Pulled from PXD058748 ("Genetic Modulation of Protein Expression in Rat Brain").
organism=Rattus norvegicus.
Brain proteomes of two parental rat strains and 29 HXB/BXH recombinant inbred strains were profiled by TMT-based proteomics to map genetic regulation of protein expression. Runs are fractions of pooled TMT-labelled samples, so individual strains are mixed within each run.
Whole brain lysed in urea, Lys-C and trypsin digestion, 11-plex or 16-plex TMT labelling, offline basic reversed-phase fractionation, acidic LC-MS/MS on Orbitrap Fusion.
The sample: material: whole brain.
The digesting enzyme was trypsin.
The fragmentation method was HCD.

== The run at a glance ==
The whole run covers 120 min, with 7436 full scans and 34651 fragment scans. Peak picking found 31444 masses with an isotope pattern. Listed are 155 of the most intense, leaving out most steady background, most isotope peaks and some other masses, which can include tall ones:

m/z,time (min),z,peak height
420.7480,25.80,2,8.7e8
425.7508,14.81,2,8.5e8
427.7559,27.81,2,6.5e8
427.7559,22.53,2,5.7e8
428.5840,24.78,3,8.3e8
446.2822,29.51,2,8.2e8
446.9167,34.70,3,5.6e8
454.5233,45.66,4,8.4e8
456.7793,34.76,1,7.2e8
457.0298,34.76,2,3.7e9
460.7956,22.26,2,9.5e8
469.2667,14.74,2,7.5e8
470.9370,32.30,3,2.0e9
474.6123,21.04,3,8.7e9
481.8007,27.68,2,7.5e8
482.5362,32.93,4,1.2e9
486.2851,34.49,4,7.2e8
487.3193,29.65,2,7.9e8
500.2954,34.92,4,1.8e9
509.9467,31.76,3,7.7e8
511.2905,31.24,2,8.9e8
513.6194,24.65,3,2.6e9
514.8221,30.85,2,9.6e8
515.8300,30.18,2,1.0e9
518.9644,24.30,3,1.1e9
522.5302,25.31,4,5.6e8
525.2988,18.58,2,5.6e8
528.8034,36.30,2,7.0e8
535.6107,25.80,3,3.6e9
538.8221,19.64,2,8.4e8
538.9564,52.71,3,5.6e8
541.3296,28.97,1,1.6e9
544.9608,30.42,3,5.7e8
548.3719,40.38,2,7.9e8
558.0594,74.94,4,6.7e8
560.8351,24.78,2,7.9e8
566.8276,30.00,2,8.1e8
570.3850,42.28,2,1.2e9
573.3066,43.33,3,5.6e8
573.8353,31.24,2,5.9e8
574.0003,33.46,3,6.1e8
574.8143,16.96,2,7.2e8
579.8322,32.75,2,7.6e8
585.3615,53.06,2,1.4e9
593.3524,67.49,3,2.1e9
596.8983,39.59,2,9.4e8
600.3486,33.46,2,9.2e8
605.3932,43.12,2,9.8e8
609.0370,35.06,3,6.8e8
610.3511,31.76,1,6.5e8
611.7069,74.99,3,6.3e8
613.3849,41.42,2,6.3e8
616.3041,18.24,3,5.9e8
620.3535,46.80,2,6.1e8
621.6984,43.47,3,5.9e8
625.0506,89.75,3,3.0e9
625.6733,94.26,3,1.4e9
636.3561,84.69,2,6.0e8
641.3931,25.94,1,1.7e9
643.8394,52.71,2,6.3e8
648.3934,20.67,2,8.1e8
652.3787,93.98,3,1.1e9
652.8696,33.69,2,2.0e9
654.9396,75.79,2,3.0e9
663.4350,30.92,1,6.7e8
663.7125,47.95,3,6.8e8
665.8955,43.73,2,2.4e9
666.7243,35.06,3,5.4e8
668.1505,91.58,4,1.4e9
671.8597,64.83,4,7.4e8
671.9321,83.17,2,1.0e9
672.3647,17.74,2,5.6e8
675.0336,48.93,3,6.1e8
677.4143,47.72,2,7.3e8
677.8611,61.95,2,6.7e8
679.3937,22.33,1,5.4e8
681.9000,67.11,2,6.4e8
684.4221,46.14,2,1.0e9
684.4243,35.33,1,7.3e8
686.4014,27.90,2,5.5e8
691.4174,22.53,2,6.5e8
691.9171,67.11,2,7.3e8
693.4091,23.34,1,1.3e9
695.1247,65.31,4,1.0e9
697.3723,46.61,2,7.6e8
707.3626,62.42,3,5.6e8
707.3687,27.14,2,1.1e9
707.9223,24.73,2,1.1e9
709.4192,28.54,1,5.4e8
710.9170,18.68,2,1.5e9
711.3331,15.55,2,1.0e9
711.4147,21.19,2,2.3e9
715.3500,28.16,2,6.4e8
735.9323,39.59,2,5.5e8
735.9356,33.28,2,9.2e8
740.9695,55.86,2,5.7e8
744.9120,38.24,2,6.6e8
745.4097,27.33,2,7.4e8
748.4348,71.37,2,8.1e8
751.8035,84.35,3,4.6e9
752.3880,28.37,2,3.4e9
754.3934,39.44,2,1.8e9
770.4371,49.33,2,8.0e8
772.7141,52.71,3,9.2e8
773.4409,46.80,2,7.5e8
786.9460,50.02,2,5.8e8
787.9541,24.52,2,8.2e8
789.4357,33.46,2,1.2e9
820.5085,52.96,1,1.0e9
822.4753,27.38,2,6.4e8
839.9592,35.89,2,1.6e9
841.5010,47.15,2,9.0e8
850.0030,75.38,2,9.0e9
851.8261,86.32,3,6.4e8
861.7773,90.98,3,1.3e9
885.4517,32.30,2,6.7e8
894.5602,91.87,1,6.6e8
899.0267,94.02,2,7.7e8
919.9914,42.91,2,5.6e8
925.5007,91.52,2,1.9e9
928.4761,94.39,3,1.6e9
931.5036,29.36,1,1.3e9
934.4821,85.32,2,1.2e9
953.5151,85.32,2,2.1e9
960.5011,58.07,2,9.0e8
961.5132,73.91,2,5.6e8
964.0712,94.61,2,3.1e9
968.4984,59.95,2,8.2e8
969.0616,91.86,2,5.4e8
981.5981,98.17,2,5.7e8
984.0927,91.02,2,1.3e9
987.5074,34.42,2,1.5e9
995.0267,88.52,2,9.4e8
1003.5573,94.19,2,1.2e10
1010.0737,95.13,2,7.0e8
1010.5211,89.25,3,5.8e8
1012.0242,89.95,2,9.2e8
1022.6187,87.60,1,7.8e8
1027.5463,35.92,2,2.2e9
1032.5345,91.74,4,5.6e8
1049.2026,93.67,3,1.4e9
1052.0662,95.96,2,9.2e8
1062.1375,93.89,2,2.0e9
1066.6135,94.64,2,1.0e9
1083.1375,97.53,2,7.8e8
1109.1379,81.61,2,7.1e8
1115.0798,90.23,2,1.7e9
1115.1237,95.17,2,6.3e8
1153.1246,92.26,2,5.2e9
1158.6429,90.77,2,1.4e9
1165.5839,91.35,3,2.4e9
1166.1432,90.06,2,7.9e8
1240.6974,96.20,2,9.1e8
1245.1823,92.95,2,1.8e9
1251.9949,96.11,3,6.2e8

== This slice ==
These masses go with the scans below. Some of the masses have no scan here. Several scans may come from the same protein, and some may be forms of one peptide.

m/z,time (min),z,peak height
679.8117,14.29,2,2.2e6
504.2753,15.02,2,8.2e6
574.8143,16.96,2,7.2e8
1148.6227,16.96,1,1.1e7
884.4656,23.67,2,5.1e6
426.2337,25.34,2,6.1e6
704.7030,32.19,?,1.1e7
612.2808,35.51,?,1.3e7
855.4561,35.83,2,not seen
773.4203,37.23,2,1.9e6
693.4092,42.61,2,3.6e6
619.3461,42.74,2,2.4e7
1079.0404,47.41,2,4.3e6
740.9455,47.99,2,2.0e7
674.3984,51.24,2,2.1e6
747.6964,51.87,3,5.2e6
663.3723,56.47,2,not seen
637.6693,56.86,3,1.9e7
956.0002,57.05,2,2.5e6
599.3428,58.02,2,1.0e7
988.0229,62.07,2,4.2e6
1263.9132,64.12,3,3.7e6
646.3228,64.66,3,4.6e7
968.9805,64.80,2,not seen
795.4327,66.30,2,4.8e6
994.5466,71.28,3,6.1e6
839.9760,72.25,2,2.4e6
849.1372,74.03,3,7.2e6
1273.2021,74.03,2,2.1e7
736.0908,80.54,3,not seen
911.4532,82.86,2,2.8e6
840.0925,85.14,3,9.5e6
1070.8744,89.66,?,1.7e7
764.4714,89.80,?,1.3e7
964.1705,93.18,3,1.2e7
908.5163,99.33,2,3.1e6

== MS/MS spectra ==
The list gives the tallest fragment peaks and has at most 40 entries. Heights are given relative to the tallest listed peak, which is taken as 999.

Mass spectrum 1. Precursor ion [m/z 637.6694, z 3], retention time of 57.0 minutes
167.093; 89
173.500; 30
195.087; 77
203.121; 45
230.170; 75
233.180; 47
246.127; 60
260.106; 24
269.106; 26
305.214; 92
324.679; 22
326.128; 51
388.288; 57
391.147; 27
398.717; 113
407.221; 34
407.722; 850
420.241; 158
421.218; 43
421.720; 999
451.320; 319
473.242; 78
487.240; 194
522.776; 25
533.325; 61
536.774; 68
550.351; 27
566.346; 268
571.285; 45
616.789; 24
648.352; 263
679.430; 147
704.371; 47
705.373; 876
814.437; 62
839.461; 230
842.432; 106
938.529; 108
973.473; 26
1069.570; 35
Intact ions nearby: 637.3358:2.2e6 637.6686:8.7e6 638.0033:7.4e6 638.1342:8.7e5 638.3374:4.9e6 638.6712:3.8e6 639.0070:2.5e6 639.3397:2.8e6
Best match: (+304.21)-DIDGHMVC(+57.02)LDK(+304.21)
Confidence: very strong
Assignments: 421.720 is b5(2+) | 705.373 is b4 | 451.320 is y1 | 566.346 is y2 | 648.352 is b3 | 839.461 is y4 | 487.240 is b6(2+) | 420.241 is b1 | 679.430 is y3 | 938.529 is y5 | 842.432 is b5 | 305.214 is whole tag | 167.093 is int GH-28 | 195.087 is int GH | 536.774 is b7(2+) | 814.437 is a5 | 533.325 is b2 | 326.128 is int GHM | 1069.570 is y6 | 391.147 is int MVC(+57.02) | 269.106 is int HM | 973.473 is b6 | 616.789 is b8(2+) | 260.106 is int VC(+57.02)

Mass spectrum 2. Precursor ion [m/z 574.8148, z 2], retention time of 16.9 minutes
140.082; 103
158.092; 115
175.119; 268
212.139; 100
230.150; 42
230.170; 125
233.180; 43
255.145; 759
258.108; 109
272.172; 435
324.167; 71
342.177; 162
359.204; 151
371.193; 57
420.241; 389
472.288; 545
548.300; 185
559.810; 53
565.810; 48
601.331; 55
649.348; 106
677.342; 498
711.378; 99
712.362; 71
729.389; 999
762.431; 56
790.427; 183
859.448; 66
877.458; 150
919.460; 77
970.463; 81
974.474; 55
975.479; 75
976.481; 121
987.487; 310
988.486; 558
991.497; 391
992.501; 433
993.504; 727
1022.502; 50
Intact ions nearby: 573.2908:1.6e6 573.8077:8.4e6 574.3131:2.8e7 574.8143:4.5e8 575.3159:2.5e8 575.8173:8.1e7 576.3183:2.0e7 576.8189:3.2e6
Best match: (+304.21)-DQELSPR
Confidence: very strong
Assignments: 729.389 is y6 | 255.145 is y2-17 | 472.288 is y4 | 677.342 is b3 | 272.172 is y2 | 420.241 is b1 | 175.119 is y1 | 548.300 is b2 | 790.427 is b4 | 342.177 is y3-17 | 359.204 is y3 | 877.458 is b5 | 158.092 is y1-17 | 258.108 is int QE | 649.348 is a3 | 711.378 is y6-18 | 712.362 is y6-17 | 859.448 is b5-18 | 371.193 is int QEL | 762.431 is a4 | 601.331 is y5 | 565.810 is prec-18(2+)

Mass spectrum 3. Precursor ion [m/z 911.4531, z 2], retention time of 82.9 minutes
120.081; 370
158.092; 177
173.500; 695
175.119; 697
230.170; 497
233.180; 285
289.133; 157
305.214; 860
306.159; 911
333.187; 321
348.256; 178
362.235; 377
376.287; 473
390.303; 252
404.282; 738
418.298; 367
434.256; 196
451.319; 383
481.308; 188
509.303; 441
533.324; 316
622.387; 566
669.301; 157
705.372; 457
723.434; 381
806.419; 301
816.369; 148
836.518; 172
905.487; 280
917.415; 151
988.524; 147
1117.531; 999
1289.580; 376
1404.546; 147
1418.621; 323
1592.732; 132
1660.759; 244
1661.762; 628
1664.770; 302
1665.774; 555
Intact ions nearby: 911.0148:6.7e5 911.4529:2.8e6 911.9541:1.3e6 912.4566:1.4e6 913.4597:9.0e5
Best match: (+304.21)-VEGDTVTFSFEMR
Confidence: very strong
Assignments: 1117.531 is y9 | 306.159 is y2 | 305.214 is whole tag | 404.282 is b1 | 175.119 is y1 | 376.287 is a1 | 705.372 is b4 | 1289.580 is y11 | 120.081 is imm. F | 1418.621 is y12 | 533.324 is b2 | 806.419 is b5 | 905.487 is b6 | 158.092 is y1-17 | 669.301 is y5 | 289.133 is y2-17 | 917.415 is y7 | 816.369 is y6 | 988.524 is b7-18

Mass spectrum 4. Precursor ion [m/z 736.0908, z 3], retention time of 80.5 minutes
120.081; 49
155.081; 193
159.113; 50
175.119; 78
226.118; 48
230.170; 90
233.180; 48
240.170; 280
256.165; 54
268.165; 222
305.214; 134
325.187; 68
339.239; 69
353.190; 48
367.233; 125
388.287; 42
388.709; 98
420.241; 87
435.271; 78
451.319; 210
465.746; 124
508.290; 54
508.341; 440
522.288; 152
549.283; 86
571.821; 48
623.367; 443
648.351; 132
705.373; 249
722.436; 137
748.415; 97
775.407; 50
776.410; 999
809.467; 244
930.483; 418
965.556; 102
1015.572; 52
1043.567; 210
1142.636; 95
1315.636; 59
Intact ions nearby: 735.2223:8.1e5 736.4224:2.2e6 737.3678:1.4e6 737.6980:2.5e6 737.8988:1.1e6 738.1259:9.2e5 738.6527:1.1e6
Best match: (+304.21)-DEVGAPGIVVGVSVDGK(+304.21)
Confidence: very strong
Assignments: 776.410 is b5 | 623.367 is y3 | 508.341 is y2 | 930.483 is b7 | 705.373 is b4 | 809.467 is y5 | 268.165 is int PGI | 451.319 is y1 | 1043.567 is b8 | 155.081 is int PG | 722.436 is y4 | 305.214 is whole tag | 648.351 is b3 | 367.233 is int PGIV | 965.556 is y7 | 748.415 is a5 | 1142.636 is b9 | 420.241 is b1 | 549.283 is b2 | 325.187 is int VGAP | 256.165 is int VVG | 1015.572 is a8 | 226.118 is int GAP

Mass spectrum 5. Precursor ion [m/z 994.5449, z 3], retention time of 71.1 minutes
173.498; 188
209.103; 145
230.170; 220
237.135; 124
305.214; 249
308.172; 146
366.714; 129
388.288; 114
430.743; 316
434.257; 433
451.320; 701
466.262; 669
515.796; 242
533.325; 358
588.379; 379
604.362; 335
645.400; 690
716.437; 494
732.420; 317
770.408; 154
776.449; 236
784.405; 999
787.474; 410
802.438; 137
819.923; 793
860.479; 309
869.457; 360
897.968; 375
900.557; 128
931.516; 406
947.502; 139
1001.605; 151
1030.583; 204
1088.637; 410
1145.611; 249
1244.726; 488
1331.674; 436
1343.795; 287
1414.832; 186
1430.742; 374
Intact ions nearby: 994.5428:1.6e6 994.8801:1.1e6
Best match: (+304.21)-EVAQQAVDADVHAVGVSTLAAGHK(+304.21)
Confidence: very strong
Assignments: 784.405 is b12(2+) | 819.923 is b13(2+) | 451.320 is y1 | 645.400 is y3 | 716.437 is y4 | 1244.726 is y10 | 1331.674 is b10 | 434.257 is b1 | 787.474 is y5 | 1088.637 is y8 | 931.516 is b6 | 588.379 is y2 | 897.968 is b15(2+) | 1430.742 is b11 | 869.457 is b14(2+) | 533.325 is b2 | 604.362 is b3 | 732.420 is b4 | 860.479 is b5 | 1343.795 is y11 | 305.214 is whole tag | 1145.611 is b8 | 776.449 is y13(2+) | 1030.583 is b7 | 1414.832 is y12 | 1001.605 is y7 | 308.172 is int VHA | 209.103 is int HA | 947.502 is b16(2+) | 900.557 is y6 | 237.135 is int VH

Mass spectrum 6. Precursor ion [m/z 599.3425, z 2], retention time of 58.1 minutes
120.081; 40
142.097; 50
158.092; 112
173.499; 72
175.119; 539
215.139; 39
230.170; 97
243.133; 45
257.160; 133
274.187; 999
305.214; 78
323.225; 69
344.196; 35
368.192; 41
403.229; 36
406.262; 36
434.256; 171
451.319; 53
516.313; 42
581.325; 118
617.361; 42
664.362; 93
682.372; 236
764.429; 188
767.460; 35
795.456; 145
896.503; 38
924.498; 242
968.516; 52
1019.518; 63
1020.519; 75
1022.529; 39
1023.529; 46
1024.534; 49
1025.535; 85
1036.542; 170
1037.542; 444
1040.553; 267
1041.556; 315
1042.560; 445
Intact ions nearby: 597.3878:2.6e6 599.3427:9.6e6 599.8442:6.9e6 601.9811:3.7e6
Best match: (+304.21)-EFTLEVR
Confidence: very strong
Assignments: 274.187 is y2 | 175.119 is y1 | 924.498 is b5 | 682.372 is b3 | 764.429 is y6 | 434.256 is b1 | 795.456 is b4 | 257.160 is y2-17 | 581.325 is b2 | 158.092 is y1-17 | 664.362 is b3-18 | 305.214 is whole tag | 243.133 is int LE | 617.361 is y5 | 516.313 is y4 | 120.081 is imm. F | 215.139 is int TL | 896.503 is a5 | 406.262 is a1 | 403.229 is y3 | 767.460 is a4

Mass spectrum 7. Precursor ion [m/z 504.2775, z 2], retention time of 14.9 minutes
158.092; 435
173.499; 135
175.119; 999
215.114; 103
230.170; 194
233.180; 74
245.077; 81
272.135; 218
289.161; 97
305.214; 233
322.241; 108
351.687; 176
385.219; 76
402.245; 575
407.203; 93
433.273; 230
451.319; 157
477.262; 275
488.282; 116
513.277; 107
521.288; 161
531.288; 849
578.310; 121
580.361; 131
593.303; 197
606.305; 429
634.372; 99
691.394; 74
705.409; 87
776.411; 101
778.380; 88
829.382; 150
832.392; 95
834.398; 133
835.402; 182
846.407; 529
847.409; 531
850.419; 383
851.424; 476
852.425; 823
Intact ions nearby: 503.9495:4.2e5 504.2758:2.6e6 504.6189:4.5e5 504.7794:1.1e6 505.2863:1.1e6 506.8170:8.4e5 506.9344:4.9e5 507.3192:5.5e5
Best match: (+304.21)-GDEIGGR
Confidence: moderate
Assignments: 175.119 is y1 | 531.288 is y5 | 402.245 is y4 | 158.092 is y1-17 | 606.305 is b3 | 477.262 is b2 | 305.214 is whole tag | 272.135 is y3-17 | 578.310 is a3 | 513.277 is y5-18 | 215.114 is y2-17 | 776.411 is b5 | 289.161 is y3 | 245.077 is int DE | 385.219 is y4-17

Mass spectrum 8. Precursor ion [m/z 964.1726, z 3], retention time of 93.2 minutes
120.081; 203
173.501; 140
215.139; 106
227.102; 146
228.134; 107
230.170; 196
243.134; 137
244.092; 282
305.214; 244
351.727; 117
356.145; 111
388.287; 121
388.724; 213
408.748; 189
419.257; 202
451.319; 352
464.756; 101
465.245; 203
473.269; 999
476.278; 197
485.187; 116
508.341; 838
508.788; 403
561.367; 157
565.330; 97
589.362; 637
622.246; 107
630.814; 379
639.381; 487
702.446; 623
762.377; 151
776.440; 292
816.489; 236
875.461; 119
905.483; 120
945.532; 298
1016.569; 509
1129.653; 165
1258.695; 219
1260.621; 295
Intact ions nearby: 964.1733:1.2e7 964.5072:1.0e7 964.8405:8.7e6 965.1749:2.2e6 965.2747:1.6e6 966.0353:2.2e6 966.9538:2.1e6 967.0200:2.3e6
Best match: (+304.21)-NGLLNEALELTGTPEEEHMGK(+304.21)
Confidence: very strong
Assignments: 508.341 is y2 | 589.362 is b3 | 702.446 is b4 | 1016.569 is b7 | 639.381 is y3 | 630.814 is y8(2+) | 451.319 is y1 | 945.532 is b6 | 1260.621 is y8 | 776.440 is y4 | 244.092 is int NE | 305.214 is whole tag | 816.489 is b5 | 1258.695 is b9 | 388.724 is y4(2+) | 419.257 is b1 | 476.278 is b2 | 1129.653 is b8 | 561.367 is a3 | 227.102 is int PE | 243.134 is int LE | 905.483 is y5 | 485.187 is int PEEE | 356.145 is int PEE | 622.246 is int PEEEH | 228.134 is int LN | 215.139 is int LT

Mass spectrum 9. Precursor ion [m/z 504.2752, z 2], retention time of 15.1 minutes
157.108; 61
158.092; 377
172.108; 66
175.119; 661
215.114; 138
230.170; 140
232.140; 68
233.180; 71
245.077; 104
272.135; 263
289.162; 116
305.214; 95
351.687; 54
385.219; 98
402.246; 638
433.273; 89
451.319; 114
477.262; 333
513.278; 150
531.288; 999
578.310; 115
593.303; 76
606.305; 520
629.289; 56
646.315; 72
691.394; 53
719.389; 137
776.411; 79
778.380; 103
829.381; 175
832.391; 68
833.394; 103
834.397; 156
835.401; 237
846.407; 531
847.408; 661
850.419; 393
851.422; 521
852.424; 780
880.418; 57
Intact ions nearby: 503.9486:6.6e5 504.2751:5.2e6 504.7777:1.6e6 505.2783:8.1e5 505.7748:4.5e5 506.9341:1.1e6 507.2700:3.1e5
Best match: (+304.21)-GDEIGGR
Confidence: moderate
Assignments: 531.288 is y5 | 175.119 is y1 | 402.246 is y4 | 606.305 is b3 | 158.092 is y1-17 | 477.262 is b2 | 272.135 is y3-17 | 513.278 is y5-18 | 215.114 is y2-17 | 719.389 is b4 | 289.162 is y3 | 578.310 is a3 | 245.077 is int DE | 385.219 is y4-17 | 305.214 is whole tag | 776.411 is b5 | 646.315 is y6 | 232.140 is y2 | 157.108 is y1-18 | 629.289 is y6-17 | 691.394 is a4

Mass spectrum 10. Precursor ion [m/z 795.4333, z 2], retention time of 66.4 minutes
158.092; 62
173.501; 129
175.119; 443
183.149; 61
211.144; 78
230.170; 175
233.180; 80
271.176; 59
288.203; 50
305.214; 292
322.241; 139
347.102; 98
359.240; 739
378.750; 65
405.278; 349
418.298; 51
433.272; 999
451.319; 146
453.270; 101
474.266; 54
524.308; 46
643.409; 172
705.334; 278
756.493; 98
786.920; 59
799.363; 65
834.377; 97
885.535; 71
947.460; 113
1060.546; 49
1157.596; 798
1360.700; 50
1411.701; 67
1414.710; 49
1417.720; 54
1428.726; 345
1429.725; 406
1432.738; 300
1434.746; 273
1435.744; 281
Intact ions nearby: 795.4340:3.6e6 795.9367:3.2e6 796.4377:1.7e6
Best match: (+304.21)-QPLLEAC(+57.02)DALR
Confidence: very strong
Assignments: 433.272 is b1 | 1157.596 is y10 | 359.240 is y3 | 175.119 is y1 | 405.278 is a1 | 305.214 is whole tag | 705.334 is y6 | 643.409 is b3 | 947.460 is y8 | 453.270 is int PLLE | 347.102 is int AC(+57.02)D | 756.493 is b4 | 834.377 is y7 | 211.144 is int PL | 885.535 is b5 | 158.092 is y1-17 | 183.149 is int PL-28 | 271.176 is y2-17 | 786.920 is prec-17(2+) | 474.266 is y4 | 288.203 is y2 | 1060.546 is y9 | 524.308 is int PLLEA

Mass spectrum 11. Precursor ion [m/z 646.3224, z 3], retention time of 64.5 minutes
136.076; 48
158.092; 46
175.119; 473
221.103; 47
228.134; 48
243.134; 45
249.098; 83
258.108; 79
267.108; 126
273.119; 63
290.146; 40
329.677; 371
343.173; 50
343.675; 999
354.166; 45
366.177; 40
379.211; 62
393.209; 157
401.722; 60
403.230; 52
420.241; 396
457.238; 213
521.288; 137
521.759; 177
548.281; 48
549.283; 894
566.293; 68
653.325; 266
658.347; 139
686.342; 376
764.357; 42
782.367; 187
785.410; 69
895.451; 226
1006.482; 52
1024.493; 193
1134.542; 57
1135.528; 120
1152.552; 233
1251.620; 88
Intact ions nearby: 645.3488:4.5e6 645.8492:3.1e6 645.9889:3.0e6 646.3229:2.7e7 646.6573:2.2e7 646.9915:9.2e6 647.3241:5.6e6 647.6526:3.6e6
Best match: (+304.21)-DEHVQELESYIDR
Confidence: very strong
Assignments: 343.675 is b3(2+) | 549.283 is b2 | 175.119 is y1 | 420.241 is b1 | 686.342 is b3 | 653.325 is y5 | 1152.552 is y9 | 895.451 is y7 | 457.238 is b5(2+) | 1024.493 is y8 | 782.367 is y6 | 521.759 is b6(2+) | 393.209 is b4(2+) | 658.347 is a3 | 521.288 is a2 | 267.108 is int EH | 1135.528 is y9-17 | 1251.620 is y10 | 249.098 is int EH-18 | 258.108 is int QE | 785.410 is b4 | 566.293 is y4 | 273.119 is y2-17 | 1134.542 is y9-18 | 1006.482 is y8-18 | 403.230 is y3 | 136.076 is imm. Y | 548.281 is y4-18 | 228.134 is int VQ | 158.092 is y1-17 | 243.134 is int EL | 764.357 is y6-18 | 366.177 is int EHV | 290.146 is y2

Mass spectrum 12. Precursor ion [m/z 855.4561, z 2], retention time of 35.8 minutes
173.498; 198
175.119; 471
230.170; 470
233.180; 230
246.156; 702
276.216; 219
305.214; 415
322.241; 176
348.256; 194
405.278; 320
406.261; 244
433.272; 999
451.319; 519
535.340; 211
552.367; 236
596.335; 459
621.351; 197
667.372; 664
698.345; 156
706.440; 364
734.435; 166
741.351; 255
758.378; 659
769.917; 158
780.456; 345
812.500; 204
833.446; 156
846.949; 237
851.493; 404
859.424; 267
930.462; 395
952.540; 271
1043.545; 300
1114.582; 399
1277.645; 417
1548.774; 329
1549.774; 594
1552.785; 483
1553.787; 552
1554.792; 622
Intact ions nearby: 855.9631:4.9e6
Best match: (+304.21)-QYALATPGATGEAR
Confidence: very strong
Assignments: 433.272 is b1 | 246.156 is y2 | 667.372 is b3 | 758.378 is y8 | 175.119 is y1 | 596.335 is b2 | 1277.645 is y13 | 305.214 is whole tag | 851.493 is b5 | 1114.582 is y12 | 930.462 is y10 | 780.456 is b4 | 405.278 is a1 | 1043.545 is y11 | 952.540 is b6 | 859.424 is y9 | 741.351 is y8-17 | 846.949 is prec-17(2+)

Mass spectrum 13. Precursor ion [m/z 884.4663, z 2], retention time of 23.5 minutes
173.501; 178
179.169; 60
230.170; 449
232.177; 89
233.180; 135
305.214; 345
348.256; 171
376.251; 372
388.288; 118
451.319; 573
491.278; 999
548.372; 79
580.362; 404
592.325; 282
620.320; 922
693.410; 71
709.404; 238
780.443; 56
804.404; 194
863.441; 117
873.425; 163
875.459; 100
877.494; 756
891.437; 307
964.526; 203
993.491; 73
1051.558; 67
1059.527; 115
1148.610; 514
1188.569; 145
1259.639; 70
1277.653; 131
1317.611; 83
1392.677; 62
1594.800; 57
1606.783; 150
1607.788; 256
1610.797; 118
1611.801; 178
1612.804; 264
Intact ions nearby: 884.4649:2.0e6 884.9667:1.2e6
Best match: (+304.21)-ADEPSSPAEEK(+304.21)
Confidence: very strong
Assignments: 491.278 is b2 | 620.320 is b3 | 877.494 is y5 | 451.319 is y1 | 1148.610 is y8 | 580.362 is y2 | 376.251 is b1 | 305.214 is whole tag | 891.437 is b6 | 592.325 is a3 | 709.404 is y3 | 964.526 is y6 | 804.404 is b5 | 348.256 is a1 | 873.425 is b6-18 | 1188.569 is b9 | 1277.653 is y9 | 863.441 is a6 | 1059.527 is b8 | 875.459 is prec-18(2+) | 1317.611 is b10 | 1259.639 is y9-18 | 1051.558 is y7 | 1392.677 is y10 | 780.443 is y4

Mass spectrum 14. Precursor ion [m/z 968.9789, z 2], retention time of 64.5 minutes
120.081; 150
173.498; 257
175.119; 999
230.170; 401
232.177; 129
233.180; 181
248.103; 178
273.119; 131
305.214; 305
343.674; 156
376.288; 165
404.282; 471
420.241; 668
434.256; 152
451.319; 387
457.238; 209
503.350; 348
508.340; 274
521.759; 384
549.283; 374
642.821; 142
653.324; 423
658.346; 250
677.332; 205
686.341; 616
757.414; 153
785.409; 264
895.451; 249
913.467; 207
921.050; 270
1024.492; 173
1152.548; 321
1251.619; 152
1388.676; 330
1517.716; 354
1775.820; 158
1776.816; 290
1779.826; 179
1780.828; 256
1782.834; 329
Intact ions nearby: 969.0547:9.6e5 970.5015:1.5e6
Same neutral mass as scan 11, at another charge and at about the same time. Shared peaks include that scan's b4, b6(2+), y1, y5, y7, y8, y9 and y10.
Best match: (+304.21)-DEHVQELESYIDR
Confidence: very strong
Assignments: 175.119 is y1 | 420.241 is b1 | 686.341 is b3 | 653.324 is y5 | 521.759 is b6(2+) | 549.283 is b2 | 1517.716 is y12 | 1388.676 is y11 | 1152.548 is y9 | 305.214 is whole tag | 785.409 is b4 | 658.346 is a3 | 895.451 is y7 | 913.467 is b5 | 677.332 is b9-18(2+) | 1024.492 is y8 | 757.414 is a4 | 1251.619 is y10 | 642.821 is b8(2+) | 273.119 is y2-17

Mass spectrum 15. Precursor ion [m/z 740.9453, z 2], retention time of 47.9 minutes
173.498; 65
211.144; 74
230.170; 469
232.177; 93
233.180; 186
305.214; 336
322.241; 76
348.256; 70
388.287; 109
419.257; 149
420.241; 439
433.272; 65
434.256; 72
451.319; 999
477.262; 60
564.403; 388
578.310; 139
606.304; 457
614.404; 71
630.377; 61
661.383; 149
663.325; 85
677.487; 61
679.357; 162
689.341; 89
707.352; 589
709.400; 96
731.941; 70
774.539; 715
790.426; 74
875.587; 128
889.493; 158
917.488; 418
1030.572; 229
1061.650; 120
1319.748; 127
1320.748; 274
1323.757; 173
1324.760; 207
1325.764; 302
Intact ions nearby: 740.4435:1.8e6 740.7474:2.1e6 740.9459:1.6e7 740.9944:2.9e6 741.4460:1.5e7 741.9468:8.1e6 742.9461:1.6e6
Best match: (+304.21)-DGETPLIK(+304.21)
Confidence: very strong
Assignments: 451.319 is y1 | 774.539 is y4 | 707.352 is b4 | 606.304 is b3 | 420.241 is b1 | 917.488 is b6 | 564.403 is y2 | 305.214 is whole tag | 1030.572 is b7 | 679.357 is a4 | 889.493 is a6 | 578.310 is a3 | 875.587 is y5 | 1061.650 is y7 | 689.341 is b4-18 | 211.144 is int PL | 731.941 is prec-18(2+) | 677.487 is y3 | 477.262 is b2

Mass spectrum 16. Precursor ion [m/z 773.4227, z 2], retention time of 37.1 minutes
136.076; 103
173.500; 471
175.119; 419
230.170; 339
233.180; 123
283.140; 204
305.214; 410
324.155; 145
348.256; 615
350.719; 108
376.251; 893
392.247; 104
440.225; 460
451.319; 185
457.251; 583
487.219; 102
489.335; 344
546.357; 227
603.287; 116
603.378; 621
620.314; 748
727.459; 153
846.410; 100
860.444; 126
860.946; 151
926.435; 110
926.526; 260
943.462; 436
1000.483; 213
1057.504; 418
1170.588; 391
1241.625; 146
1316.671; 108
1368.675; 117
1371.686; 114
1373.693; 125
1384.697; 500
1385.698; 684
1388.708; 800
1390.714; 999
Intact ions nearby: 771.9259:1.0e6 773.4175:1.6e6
Best match: (+304.21)-ALGGPPEYPGQR
Confidence: very strong
Assignments: 376.251 is b1 | 620.314 is y5 | 603.378 is b4 | 348.256 is a1 | 457.251 is y4 | 440.225 is y4-17 | 943.462 is y8 | 175.119 is y1 | 1057.504 is y10 | 305.214 is whole tag | 1170.588 is y11 | 489.335 is b2 | 926.526 is b7 | 546.357 is b3 | 1000.483 is y9 | 283.140 is int PGQ | 324.155 is int PPE | 603.287 is y5-17 | 926.435 is y8-17 | 136.076 is imm. Y | 487.219 is int PPEY | 846.410 is y7

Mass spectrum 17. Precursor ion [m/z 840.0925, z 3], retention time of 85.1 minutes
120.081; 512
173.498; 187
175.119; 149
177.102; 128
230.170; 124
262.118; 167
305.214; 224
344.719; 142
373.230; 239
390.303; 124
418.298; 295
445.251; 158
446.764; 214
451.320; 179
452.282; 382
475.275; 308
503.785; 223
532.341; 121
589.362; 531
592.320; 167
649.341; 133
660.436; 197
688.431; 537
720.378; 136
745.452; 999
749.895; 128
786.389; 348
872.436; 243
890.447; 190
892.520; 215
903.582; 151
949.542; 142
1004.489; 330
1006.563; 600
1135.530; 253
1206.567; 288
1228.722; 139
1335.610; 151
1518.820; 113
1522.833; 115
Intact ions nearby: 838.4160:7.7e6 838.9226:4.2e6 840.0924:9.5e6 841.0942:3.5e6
Best match: (+304.21)-IGGGVGFGGLEAM(+15.99)NSMAGFGGVGR
Confidence: weak
Competing matches: (+304.21)-IGGGVGFGGLEAMNSM(+15.99)AGFGGVGR (very weak)
Localization is not certain.
Assignments for the leading candidate: 745.452 is b6 | 1006.563 is b9 | 688.431 is b5 | 589.362 is b4 | 120.081 is imm. F | 418.298 is b1 | 1206.567 is y13-64 | 1135.530 is y12-64 | 305.214 is whole tag | 892.520 is b7 | 660.436 is a5 | 262.118 is int GFG | 592.320 is y6 | 445.251 is y5 | 1335.610 is y14-64 | 175.119 is y1 | 949.542 is b8 | 720.378 is y8 | 649.341 is y7 | 390.303 is a1 | 532.341 is b3

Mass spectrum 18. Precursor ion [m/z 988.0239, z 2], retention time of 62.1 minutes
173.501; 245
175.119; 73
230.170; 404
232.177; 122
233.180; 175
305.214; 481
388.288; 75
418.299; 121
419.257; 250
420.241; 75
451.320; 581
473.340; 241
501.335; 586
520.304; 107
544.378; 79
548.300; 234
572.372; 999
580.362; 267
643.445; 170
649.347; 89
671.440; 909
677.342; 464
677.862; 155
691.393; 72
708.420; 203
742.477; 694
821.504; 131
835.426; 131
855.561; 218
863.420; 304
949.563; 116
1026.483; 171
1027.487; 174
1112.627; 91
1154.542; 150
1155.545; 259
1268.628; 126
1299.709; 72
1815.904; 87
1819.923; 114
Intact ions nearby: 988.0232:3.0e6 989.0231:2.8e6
Best match: (+304.21)-NEEWYQLQEK(+304.21)
Confidence: very strong
Assignments: 451.320 is y1 | 305.214 is whole tag | 677.342 is b3 | 863.420 is b4 | 580.362 is y2 | 419.257 is b1 | 548.300 is b2 | 708.420 is y3 | 1027.487 is b5 iso1 | 1026.483 is b5 | 1154.542 is b6 | 835.426 is a4 | 821.504 is y4 | 949.563 is y5 | 520.304 is a2 | 1112.627 is y6 | 649.347 is a3 | 691.393 is y3-17

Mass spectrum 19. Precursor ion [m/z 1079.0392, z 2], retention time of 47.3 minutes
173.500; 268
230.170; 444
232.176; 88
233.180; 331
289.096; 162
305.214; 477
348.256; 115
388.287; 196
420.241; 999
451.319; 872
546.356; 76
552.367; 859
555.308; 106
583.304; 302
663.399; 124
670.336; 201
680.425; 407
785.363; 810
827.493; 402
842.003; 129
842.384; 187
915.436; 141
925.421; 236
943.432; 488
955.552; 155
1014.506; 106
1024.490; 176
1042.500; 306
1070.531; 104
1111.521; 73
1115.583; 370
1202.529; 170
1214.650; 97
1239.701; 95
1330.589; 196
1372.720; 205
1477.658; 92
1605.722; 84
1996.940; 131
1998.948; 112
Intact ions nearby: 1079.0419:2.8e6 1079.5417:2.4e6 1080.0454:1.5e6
Best match: (+304.21)-DYSDGTVC(+57.02)QFQTK(+304.21)
Confidence: very strong
Assignments: 420.241 is b1 | 451.319 is y1 | 552.367 is y2 | 785.363 is b4 | 943.432 is b6 | 305.214 is whole tag | 680.425 is y3 | 827.493 is y4 | 1115.583 is y6 | 1042.500 is b7 | 583.304 is b2 | 925.421 is b6-18 | 1372.720 is y9 | 670.336 is b3 | 1330.589 is b9 | 842.384 is b5 | 1024.490 is b7-18 | 1202.529 is b8 | 289.096 is int C(+57.02)Q | 955.552 is y5 | 915.436 is a6 | 663.399 is y3-17 | 555.308 is a2 | 1014.506 is a7 | 1070.531 is prec-17(2+) | 1214.650 is y7 | 1477.658 is b10 | 1605.722 is b11

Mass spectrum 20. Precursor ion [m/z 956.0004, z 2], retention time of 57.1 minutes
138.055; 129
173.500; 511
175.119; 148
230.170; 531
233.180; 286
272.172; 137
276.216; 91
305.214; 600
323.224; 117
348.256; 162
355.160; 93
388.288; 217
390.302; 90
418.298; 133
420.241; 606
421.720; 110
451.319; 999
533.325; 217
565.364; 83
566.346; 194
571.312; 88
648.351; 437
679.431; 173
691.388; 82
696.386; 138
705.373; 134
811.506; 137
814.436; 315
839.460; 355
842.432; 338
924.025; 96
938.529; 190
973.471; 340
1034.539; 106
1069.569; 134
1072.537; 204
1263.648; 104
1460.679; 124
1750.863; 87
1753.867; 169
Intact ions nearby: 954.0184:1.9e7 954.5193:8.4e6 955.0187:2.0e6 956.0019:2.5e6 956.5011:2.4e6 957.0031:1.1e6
Same neutral mass as scan 1, in a different charge state and at about the same time. Recurring here: scan 1's b5(2+), b6, y1, y2, y3, y4, y5 and y6.
Best match: (+304.21)-DIDGHMVC(+57.02)LDK(+304.21)
Confidence: very strong
Assignments: 451.319 is y1 | 420.241 is b1 | 305.214 is whole tag | 648.351 is b3 | 839.460 is y4 | 973.471 is b6 | 842.432 is b5 | 814.436 is a5 | 533.325 is b2 | 1072.537 is b7 | 566.346 is y2 | 938.529 is y5 | 679.431 is y3 | 1069.569 is y6 | 705.373 is b4 | 1460.679 is b10 | 421.720 is b5(2+) | 1263.648 is y8

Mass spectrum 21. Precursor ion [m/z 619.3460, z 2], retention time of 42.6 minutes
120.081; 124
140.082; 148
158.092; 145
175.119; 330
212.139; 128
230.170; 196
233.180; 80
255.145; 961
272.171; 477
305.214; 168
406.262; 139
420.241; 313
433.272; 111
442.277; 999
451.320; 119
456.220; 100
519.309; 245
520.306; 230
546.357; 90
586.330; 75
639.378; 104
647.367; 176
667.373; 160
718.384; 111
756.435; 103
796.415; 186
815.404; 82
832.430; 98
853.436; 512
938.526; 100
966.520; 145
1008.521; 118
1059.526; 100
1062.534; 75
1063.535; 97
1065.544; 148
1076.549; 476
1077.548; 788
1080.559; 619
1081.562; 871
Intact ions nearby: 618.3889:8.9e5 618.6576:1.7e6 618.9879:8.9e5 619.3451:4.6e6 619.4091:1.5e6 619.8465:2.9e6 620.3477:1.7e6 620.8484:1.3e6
Best match: (+304.21)-TNFEGLPR
Confidence: very strong
Assignments: 442.277 is y4 | 255.145 is y2-17 | 853.436 is b5 | 272.171 is y2 | 175.119 is y1 | 520.306 is b2 | 796.415 is b4 | 305.214 is whole tag | 667.373 is b3 | 158.092 is y1-17 | 966.520 is b6 | 406.262 is b1 | 120.081 is imm. F | 718.384 is y6 | 639.378 is a3 | 938.526 is a6 | 832.430 is y7 | 815.404 is y7-17

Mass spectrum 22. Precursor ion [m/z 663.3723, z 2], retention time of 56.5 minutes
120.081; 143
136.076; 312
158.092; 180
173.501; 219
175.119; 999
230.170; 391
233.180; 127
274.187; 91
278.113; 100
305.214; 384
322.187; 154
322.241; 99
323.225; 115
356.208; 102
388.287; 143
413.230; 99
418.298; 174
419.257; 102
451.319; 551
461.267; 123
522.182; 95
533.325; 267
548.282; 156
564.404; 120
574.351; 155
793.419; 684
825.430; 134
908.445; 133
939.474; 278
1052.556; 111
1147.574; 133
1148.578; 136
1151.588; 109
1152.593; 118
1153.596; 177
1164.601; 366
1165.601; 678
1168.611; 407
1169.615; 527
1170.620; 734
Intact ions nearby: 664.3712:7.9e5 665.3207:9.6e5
Best match: (+304.21)-LDYENIVR
Confidence: weak
Competing matches: (+304.21)-LYDENIVR (very weak)
Two adjacent residues could be the other way round.
Assignments for the leading candidate: 175.119 is y1 | 793.419 is y6 | 305.214 is whole tag | 136.076 is imm. Y | 939.474 is b5 | 533.325 is b2 | 158.092 is y1-17 | 418.298 is b1 | 825.430 is b4 | 908.445 is y7 | 1052.556 is b6 | 522.182 is int DYEN | 274.187 is y2

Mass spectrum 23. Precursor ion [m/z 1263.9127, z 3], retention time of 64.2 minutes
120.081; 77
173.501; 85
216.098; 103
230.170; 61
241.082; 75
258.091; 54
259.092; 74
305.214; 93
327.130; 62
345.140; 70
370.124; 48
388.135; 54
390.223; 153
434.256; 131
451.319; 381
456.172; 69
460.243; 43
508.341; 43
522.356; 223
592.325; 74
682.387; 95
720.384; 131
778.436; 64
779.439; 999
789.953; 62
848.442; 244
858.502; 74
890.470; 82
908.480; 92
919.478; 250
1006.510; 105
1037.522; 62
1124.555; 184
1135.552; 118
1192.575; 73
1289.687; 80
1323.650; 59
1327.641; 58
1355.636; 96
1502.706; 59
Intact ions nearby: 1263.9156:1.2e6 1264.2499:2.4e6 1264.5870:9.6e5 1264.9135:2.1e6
Best match: (+304.21)-EGTQQASEGYFSQSQEEEFAQSEEPC(+57.02)AK(+304.21)
Confidence: very strong
Assignments: 779.439 is y4 | 451.319 is y1 | 919.478 is b6 | 848.442 is b5 | 522.356 is y2 | 1124.555 is y7 | 390.223 is y4(2+) | 434.256 is b1 | 720.384 is b4 | 1135.552 is b8 | 1006.510 is b7 | 216.098 is int SQ | 1355.636 is b10 | 682.387 is y3 | 305.214 is whole tag | 908.480 is y5 | 890.470 is y5-18 | 120.081 is imm. F | 241.082 is int EE-18 | 259.092 is int EE | 592.325 is b3 | 1192.575 is b9 | 345.140 is int SQE | 1037.522 is y6 | 327.130 is int SQE-18 | 1502.706 is b11 | 1323.650 is y9 | 1327.641 is a10 | 388.135 is int EEE | 258.091 is int PC(+57.02) | 370.124 is int EEE-18

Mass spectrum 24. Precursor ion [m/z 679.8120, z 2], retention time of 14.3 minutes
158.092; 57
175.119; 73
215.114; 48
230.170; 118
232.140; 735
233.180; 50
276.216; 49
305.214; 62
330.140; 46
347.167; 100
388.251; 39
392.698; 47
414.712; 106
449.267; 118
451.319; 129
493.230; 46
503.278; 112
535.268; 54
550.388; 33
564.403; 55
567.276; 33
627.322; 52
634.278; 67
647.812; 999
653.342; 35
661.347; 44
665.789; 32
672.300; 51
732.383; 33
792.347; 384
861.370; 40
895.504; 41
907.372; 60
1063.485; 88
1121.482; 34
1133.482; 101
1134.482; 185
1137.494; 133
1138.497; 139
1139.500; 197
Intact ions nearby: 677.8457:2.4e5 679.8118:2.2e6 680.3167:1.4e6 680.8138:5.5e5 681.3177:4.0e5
Best match: (+304.21)-M(+15.99)DGTASEDGR
Confidence: very strong
Assignments: 647.812 is prec-64(2+) | 232.140 is y2 | 792.347 is y8 | 503.278 is b2-64 | 347.167 is y3 | 1063.485 is b8-64 | 175.119 is y1 | 634.278 is y6 | 305.214 is whole tag | 907.372 is y9 | 158.092 is y1-17 | 215.114 is y2-17 | 330.140 is y3-17 | 661.347 is b4-64 | 732.383 is b5-64 | 567.276 is b2

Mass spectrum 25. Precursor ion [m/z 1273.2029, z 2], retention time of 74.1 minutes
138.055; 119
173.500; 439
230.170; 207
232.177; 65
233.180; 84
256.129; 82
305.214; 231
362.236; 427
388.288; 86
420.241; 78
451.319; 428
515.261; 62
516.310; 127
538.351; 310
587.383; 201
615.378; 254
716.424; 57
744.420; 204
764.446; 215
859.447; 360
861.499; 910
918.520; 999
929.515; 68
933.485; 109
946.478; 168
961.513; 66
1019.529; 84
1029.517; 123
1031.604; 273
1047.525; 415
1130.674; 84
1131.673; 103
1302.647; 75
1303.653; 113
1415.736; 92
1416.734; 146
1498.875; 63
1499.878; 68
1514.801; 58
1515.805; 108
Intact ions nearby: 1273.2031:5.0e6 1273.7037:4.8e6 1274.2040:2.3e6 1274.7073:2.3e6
Best match: (+304.21)-GPGVEDSTPSALVIGPPESK(+304.21)
Confidence: very strong
Assignments: 918.520 is y6 | 861.499 is y5 | 451.319 is y1 | 362.236 is b1 | 1047.525 is b8 | 859.447 is b6 | 538.351 is y2 | 1031.604 is y7 | 615.378 is b4 | 305.214 is whole tag | 764.446 is y4 | 744.420 is b5 | 587.383 is a4 | 946.478 is b7 | 1416.734 is b12 iso1 | 516.310 is b3 | 1029.517 is b8-18 | 1303.653 is b11 iso1 | 1131.673 is y8 iso1 | 1415.736 is b12 | 1130.674 is y8 | 1019.529 is a8 | 256.129 is int PSA | 1302.647 is b11 | 1499.878 is y12 iso1 | 1498.875 is y12 | 1514.801 is b13 | 716.424 is a5

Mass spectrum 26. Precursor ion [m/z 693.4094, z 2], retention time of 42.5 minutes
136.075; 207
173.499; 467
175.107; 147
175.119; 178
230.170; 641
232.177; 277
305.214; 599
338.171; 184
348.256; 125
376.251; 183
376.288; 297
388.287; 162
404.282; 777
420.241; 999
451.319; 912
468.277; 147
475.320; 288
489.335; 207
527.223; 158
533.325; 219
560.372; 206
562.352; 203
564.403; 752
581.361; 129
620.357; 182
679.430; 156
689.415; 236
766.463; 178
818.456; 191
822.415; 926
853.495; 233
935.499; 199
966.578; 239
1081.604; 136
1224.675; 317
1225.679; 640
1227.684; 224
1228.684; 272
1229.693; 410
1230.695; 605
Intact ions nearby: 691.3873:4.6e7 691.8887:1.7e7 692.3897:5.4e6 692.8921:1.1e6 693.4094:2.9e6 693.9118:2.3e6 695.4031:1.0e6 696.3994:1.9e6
Best match: (+304.21)-DLSSDIK(+304.21)
Confidence: very strong
Assignments: 420.241 is b1 | 822.415 is b5 | 451.319 is y1 | 564.403 is y2 | 305.214 is whole tag | 966.578 is y6 | 853.495 is y5 | 533.325 is b2 | 935.499 is b6 | 620.357 is b3 | 766.463 is y4 | 679.430 is y3

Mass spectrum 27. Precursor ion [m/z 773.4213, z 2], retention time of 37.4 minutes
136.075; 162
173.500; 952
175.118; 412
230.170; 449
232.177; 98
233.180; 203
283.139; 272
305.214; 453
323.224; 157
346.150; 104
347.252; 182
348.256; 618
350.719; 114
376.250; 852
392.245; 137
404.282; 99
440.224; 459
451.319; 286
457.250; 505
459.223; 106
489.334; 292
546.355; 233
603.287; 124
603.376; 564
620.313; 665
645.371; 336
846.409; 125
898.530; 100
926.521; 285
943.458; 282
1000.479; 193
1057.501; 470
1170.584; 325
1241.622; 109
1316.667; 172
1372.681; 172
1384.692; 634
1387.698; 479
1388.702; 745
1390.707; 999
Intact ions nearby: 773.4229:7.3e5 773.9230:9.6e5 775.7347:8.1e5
The same precursor as scan 16 and at about the same time. Recurring here: scan 16's y1, y4, y5, y7, y8, y9, y10 and y11.
Best match: (+304.21)-ALGGPPEYPGQR
Confidence: very strong
Assignments: 376.250 is b1 | 620.313 is y5 | 348.256 is a1 | 603.376 is b4 | 457.250 is y4 | 1057.501 is y10 | 440.224 is y4-17 | 305.214 is whole tag | 175.118 is y1 | 1170.584 is y11 | 489.334 is b2 | 926.521 is b7 | 943.458 is y8 | 283.139 is int PGQ | 546.355 is b3 | 1000.479 is y9 | 136.075 is imm. Y | 846.409 is y7 | 603.287 is y5-17 | 898.530 is a7

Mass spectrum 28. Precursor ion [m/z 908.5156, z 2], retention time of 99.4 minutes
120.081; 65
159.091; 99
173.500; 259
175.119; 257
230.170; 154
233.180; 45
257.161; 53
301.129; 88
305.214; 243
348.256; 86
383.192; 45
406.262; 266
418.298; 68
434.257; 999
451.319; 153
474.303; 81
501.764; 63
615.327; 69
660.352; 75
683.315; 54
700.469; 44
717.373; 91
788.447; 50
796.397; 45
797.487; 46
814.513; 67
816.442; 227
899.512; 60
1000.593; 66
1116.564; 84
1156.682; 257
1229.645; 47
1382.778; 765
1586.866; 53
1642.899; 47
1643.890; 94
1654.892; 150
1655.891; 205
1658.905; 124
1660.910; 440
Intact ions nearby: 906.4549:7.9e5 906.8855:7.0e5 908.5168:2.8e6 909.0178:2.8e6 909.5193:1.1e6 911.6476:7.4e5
Best match: (+304.21)-EPEGVWNLLSIVR
Confidence: very strong
Assignments: 434.257 is b1 | 1382.778 is y12 | 406.262 is a1 | 1156.682 is y10 | 175.119 is y1 | 305.214 is whole tag | 816.442 is b5 | 159.091 is imm. W | 717.373 is b4 | 301.129 is int WN | 1116.564 is b7 | 474.303 is y4 | 660.352 is b3 | 814.513 is y7 | 1000.593 is y8 | 899.512 is prec-18(2+) | 683.315 is int PEGVWN | 257.161 is y2-17 | 788.447 is a5 | 1229.645 is b8 | 797.487 is y7-17 | 383.192 is int PEGV | 700.469 is y6

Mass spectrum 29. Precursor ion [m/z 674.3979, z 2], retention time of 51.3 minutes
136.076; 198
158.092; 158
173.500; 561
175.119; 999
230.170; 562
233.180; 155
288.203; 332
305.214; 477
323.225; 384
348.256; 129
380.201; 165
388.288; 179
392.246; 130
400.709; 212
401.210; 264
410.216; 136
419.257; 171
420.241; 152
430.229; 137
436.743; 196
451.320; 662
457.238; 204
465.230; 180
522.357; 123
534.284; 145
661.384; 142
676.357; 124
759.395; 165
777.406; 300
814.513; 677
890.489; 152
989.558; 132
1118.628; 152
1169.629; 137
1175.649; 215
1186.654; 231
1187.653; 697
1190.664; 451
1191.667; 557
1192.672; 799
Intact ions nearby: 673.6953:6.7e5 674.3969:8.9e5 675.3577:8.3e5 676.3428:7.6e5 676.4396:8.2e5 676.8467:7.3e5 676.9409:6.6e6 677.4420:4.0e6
Best match: (+304.21)-NDAATIVALR
Confidence: very strong
Assignments: 175.119 is y1 | 814.513 is y8 | 305.214 is whole tag | 288.203 is y2 | 777.406 is b5 | 419.257 is b1 | 759.395 is b5-18 | 158.092 is y1-17 | 890.489 is b6 | 534.284 is b2 | 989.558 is b7 | 676.357 is b4

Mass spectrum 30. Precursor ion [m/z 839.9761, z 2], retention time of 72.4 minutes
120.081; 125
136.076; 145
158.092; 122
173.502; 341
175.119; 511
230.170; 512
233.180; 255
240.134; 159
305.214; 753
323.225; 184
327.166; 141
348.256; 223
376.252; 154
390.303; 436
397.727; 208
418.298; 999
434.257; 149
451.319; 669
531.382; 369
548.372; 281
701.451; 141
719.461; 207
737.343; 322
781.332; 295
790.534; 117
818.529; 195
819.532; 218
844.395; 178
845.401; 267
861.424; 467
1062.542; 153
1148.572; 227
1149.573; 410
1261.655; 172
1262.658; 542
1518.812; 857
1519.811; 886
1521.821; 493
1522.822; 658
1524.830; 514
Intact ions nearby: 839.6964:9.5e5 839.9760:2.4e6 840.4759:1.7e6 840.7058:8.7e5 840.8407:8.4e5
Best match: (+304.21)-LLSTVPAASSC(+57.02)LR
Confidence: strong
Assignments: 418.298 is b1 | 305.214 is whole tag | 175.119 is y1 | 861.424 is y8 | 390.303 is a1 | 531.382 is b2 | 1148.572 is y11 | 719.461 is b4 | 818.529 is b5 | 844.395 is y8-17 | 1261.655 is y12 | 240.134 is int PAA | 327.166 is int PAAS | 701.451 is b4-18 | 158.092 is y1-17 | 790.534 is a5

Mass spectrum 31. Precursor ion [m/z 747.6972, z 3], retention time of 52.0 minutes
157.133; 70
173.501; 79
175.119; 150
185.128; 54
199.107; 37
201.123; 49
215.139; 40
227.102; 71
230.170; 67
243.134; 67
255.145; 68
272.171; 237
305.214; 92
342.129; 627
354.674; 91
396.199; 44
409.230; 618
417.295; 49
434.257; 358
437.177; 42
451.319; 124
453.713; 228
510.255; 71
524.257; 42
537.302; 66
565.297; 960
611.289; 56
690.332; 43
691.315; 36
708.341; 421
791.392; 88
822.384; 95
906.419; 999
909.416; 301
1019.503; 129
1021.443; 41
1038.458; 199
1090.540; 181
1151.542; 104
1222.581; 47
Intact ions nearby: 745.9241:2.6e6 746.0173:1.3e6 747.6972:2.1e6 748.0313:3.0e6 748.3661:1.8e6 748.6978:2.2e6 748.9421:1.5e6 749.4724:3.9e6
Best match: (+304.21)-EMPEDLALESNPSDHPR
Confidence: very strong
Assignments: 906.419 is b5 | 565.297 is b2 | 342.129 is int PED | 409.230 is y3 | 708.341 is y6 | 434.257 is b1 | 909.416 is y8 | 272.171 is y2 | 1038.458 is y9 | 1090.540 is b7 | 175.119 is y1 | 1019.503 is b6 | 1151.542 is y10 | 822.384 is y7 | 305.214 is whole tag | 354.674 is y6(2+) | 791.392 is b4 | 227.102 is int PE | 157.133 is int LA-28 | 255.145 is y2-17 | 243.134 is int LE | 537.302 is a2 | 611.289 is y5 | 185.128 is int LA | 1222.581 is y11 | 690.332 is y6-18 | 437.177 is int PSDH | 524.257 is y4 | 215.139 is int LE-28 | 199.107 is int PE-28 | 691.315 is y6-17

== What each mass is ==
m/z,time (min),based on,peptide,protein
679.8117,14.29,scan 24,(+304.21)-M(+15.99)DGTASEDGR,Clasp2
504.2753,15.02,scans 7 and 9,(+304.21)-GDEIGGR (uncertain),-
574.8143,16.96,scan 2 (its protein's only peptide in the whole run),(+304.21)-DQELSPR,Ndufb6 (rests on one peptide)
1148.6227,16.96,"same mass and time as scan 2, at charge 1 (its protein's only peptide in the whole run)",(+304.21)-DQELSPR,Ndufb6 (rests on one peptide)
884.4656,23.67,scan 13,(+304.21)-ADEPSSPAEEK(+304.21),Gtf3c4
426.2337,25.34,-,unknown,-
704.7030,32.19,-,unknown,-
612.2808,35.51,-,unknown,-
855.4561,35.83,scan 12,(+304.21)-QYALATPGATGEAR,Cars2
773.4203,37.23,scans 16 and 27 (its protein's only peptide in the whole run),(+304.21)-ALGGPPEYPGQR,Gpr162 (rests on one peptide)
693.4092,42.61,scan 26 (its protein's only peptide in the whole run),(+304.21)-DLSSDIK(+304.21),Major urinary protein (P02761) (rests on one peptide)
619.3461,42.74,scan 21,(+304.21)-TNFEGLPR,Fsd1l
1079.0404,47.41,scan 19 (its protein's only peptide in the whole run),(+304.21)-DYSDGTVC(+57.02)QFQTK(+304.21),Golga7b (rests on one peptide)
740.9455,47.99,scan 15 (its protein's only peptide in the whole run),(+304.21)-DGETPLIK(+304.21),Kidins220 (rests on one peptide)
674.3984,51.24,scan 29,(+304.21)-NDAATIVALR,Nacc2
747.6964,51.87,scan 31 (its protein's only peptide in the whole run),(+304.21)-EMPEDLALESNPSDHPR,Ccnyl1 (rests on one peptide)
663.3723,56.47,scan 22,(+304.21)-LDYENIVR (only a guess),-
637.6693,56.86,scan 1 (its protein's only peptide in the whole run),(+304.21)-DIDGHMVC(+57.02)LDK(+304.21),Gpx4 (rests on one peptide)
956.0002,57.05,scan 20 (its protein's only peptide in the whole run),(+304.21)-DIDGHMVC(+57.02)LDK(+304.21),Gpx4 (rests on one peptide)
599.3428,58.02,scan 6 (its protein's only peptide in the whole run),(+304.21)-EFTLEVR,Mrps26 (rests on one peptide)
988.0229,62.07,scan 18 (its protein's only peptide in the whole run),(+304.21)-NEEWYQLQEK(+304.21),Ankrd49 (rests on one peptide)
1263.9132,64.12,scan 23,(+304.21)-EGTQQASEGYFSQSQEEEFAQSEEPC(+57.02)AK(+304.21),Dbn1
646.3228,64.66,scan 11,(+304.21)-DEHVQELESYIDR,Rab11fip5
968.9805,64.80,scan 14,(+304.21)-DEHVQELESYIDR,Rab11fip5
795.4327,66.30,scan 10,(+304.21)-QPLLEAC(+57.02)DALR,Cars2
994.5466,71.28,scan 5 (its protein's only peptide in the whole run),(+304.21)-EVAQQAVDADVHAVGVSTLAAGHK(+304.21),Mmut (rests on one peptide)
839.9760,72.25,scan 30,(+304.21)-LLSTVPAASSC(+57.02)LR,Hectd4
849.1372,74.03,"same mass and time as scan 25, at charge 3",(+304.21)-GPGVEDSTPSALVIGPPESK(+304.21),Rab11fip5
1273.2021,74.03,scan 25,(+304.21)-GPGVEDSTPSALVIGPPESK(+304.21),Rab11fip5
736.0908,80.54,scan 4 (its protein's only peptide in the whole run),(+304.21)-DEVGAPGIVVGVSVDGK(+304.21),Lactb (rests on one peptide)
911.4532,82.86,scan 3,(+304.21)-VEGDTVTFSFEMR,Hectd4
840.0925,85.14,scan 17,(+304.21)-IGGGVGFGGLEAM(+15.99)NSMAGFGGVGR (site uncertain),Myef2
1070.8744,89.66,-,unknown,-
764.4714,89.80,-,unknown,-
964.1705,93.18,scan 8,(+304.21)-NGLLNEALELTGTPEEEHMGK(+304.21),Kcnd3
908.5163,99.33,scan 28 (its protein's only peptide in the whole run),(+304.21)-EPEGVWNLLSIVR,Zswim8 (rests on one peptide)

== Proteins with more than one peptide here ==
- Scans 3 and 30: 2 peptides of HECT domain E3 ubiquitin protein ligase 4 (Hectd4, A0A8I5ZZM0). These scans cover residues 952-964 and 1234-1246 of its 4506 residues.
- Scans 10 and 12: 2 peptides of cysteine--tRNA ligase (Cars2, A0A8I5ZXZ9). These scans cover residues 558-571 and 579-589 of its 626 residues.
- Scans 11, 14 and 25: 2 peptides of Rab11 family-interacting protein 5 (Rab11fip5, A0A0G2K1W1). These scans cover residues 916-935 and 1284-1296 of its 1317 residues.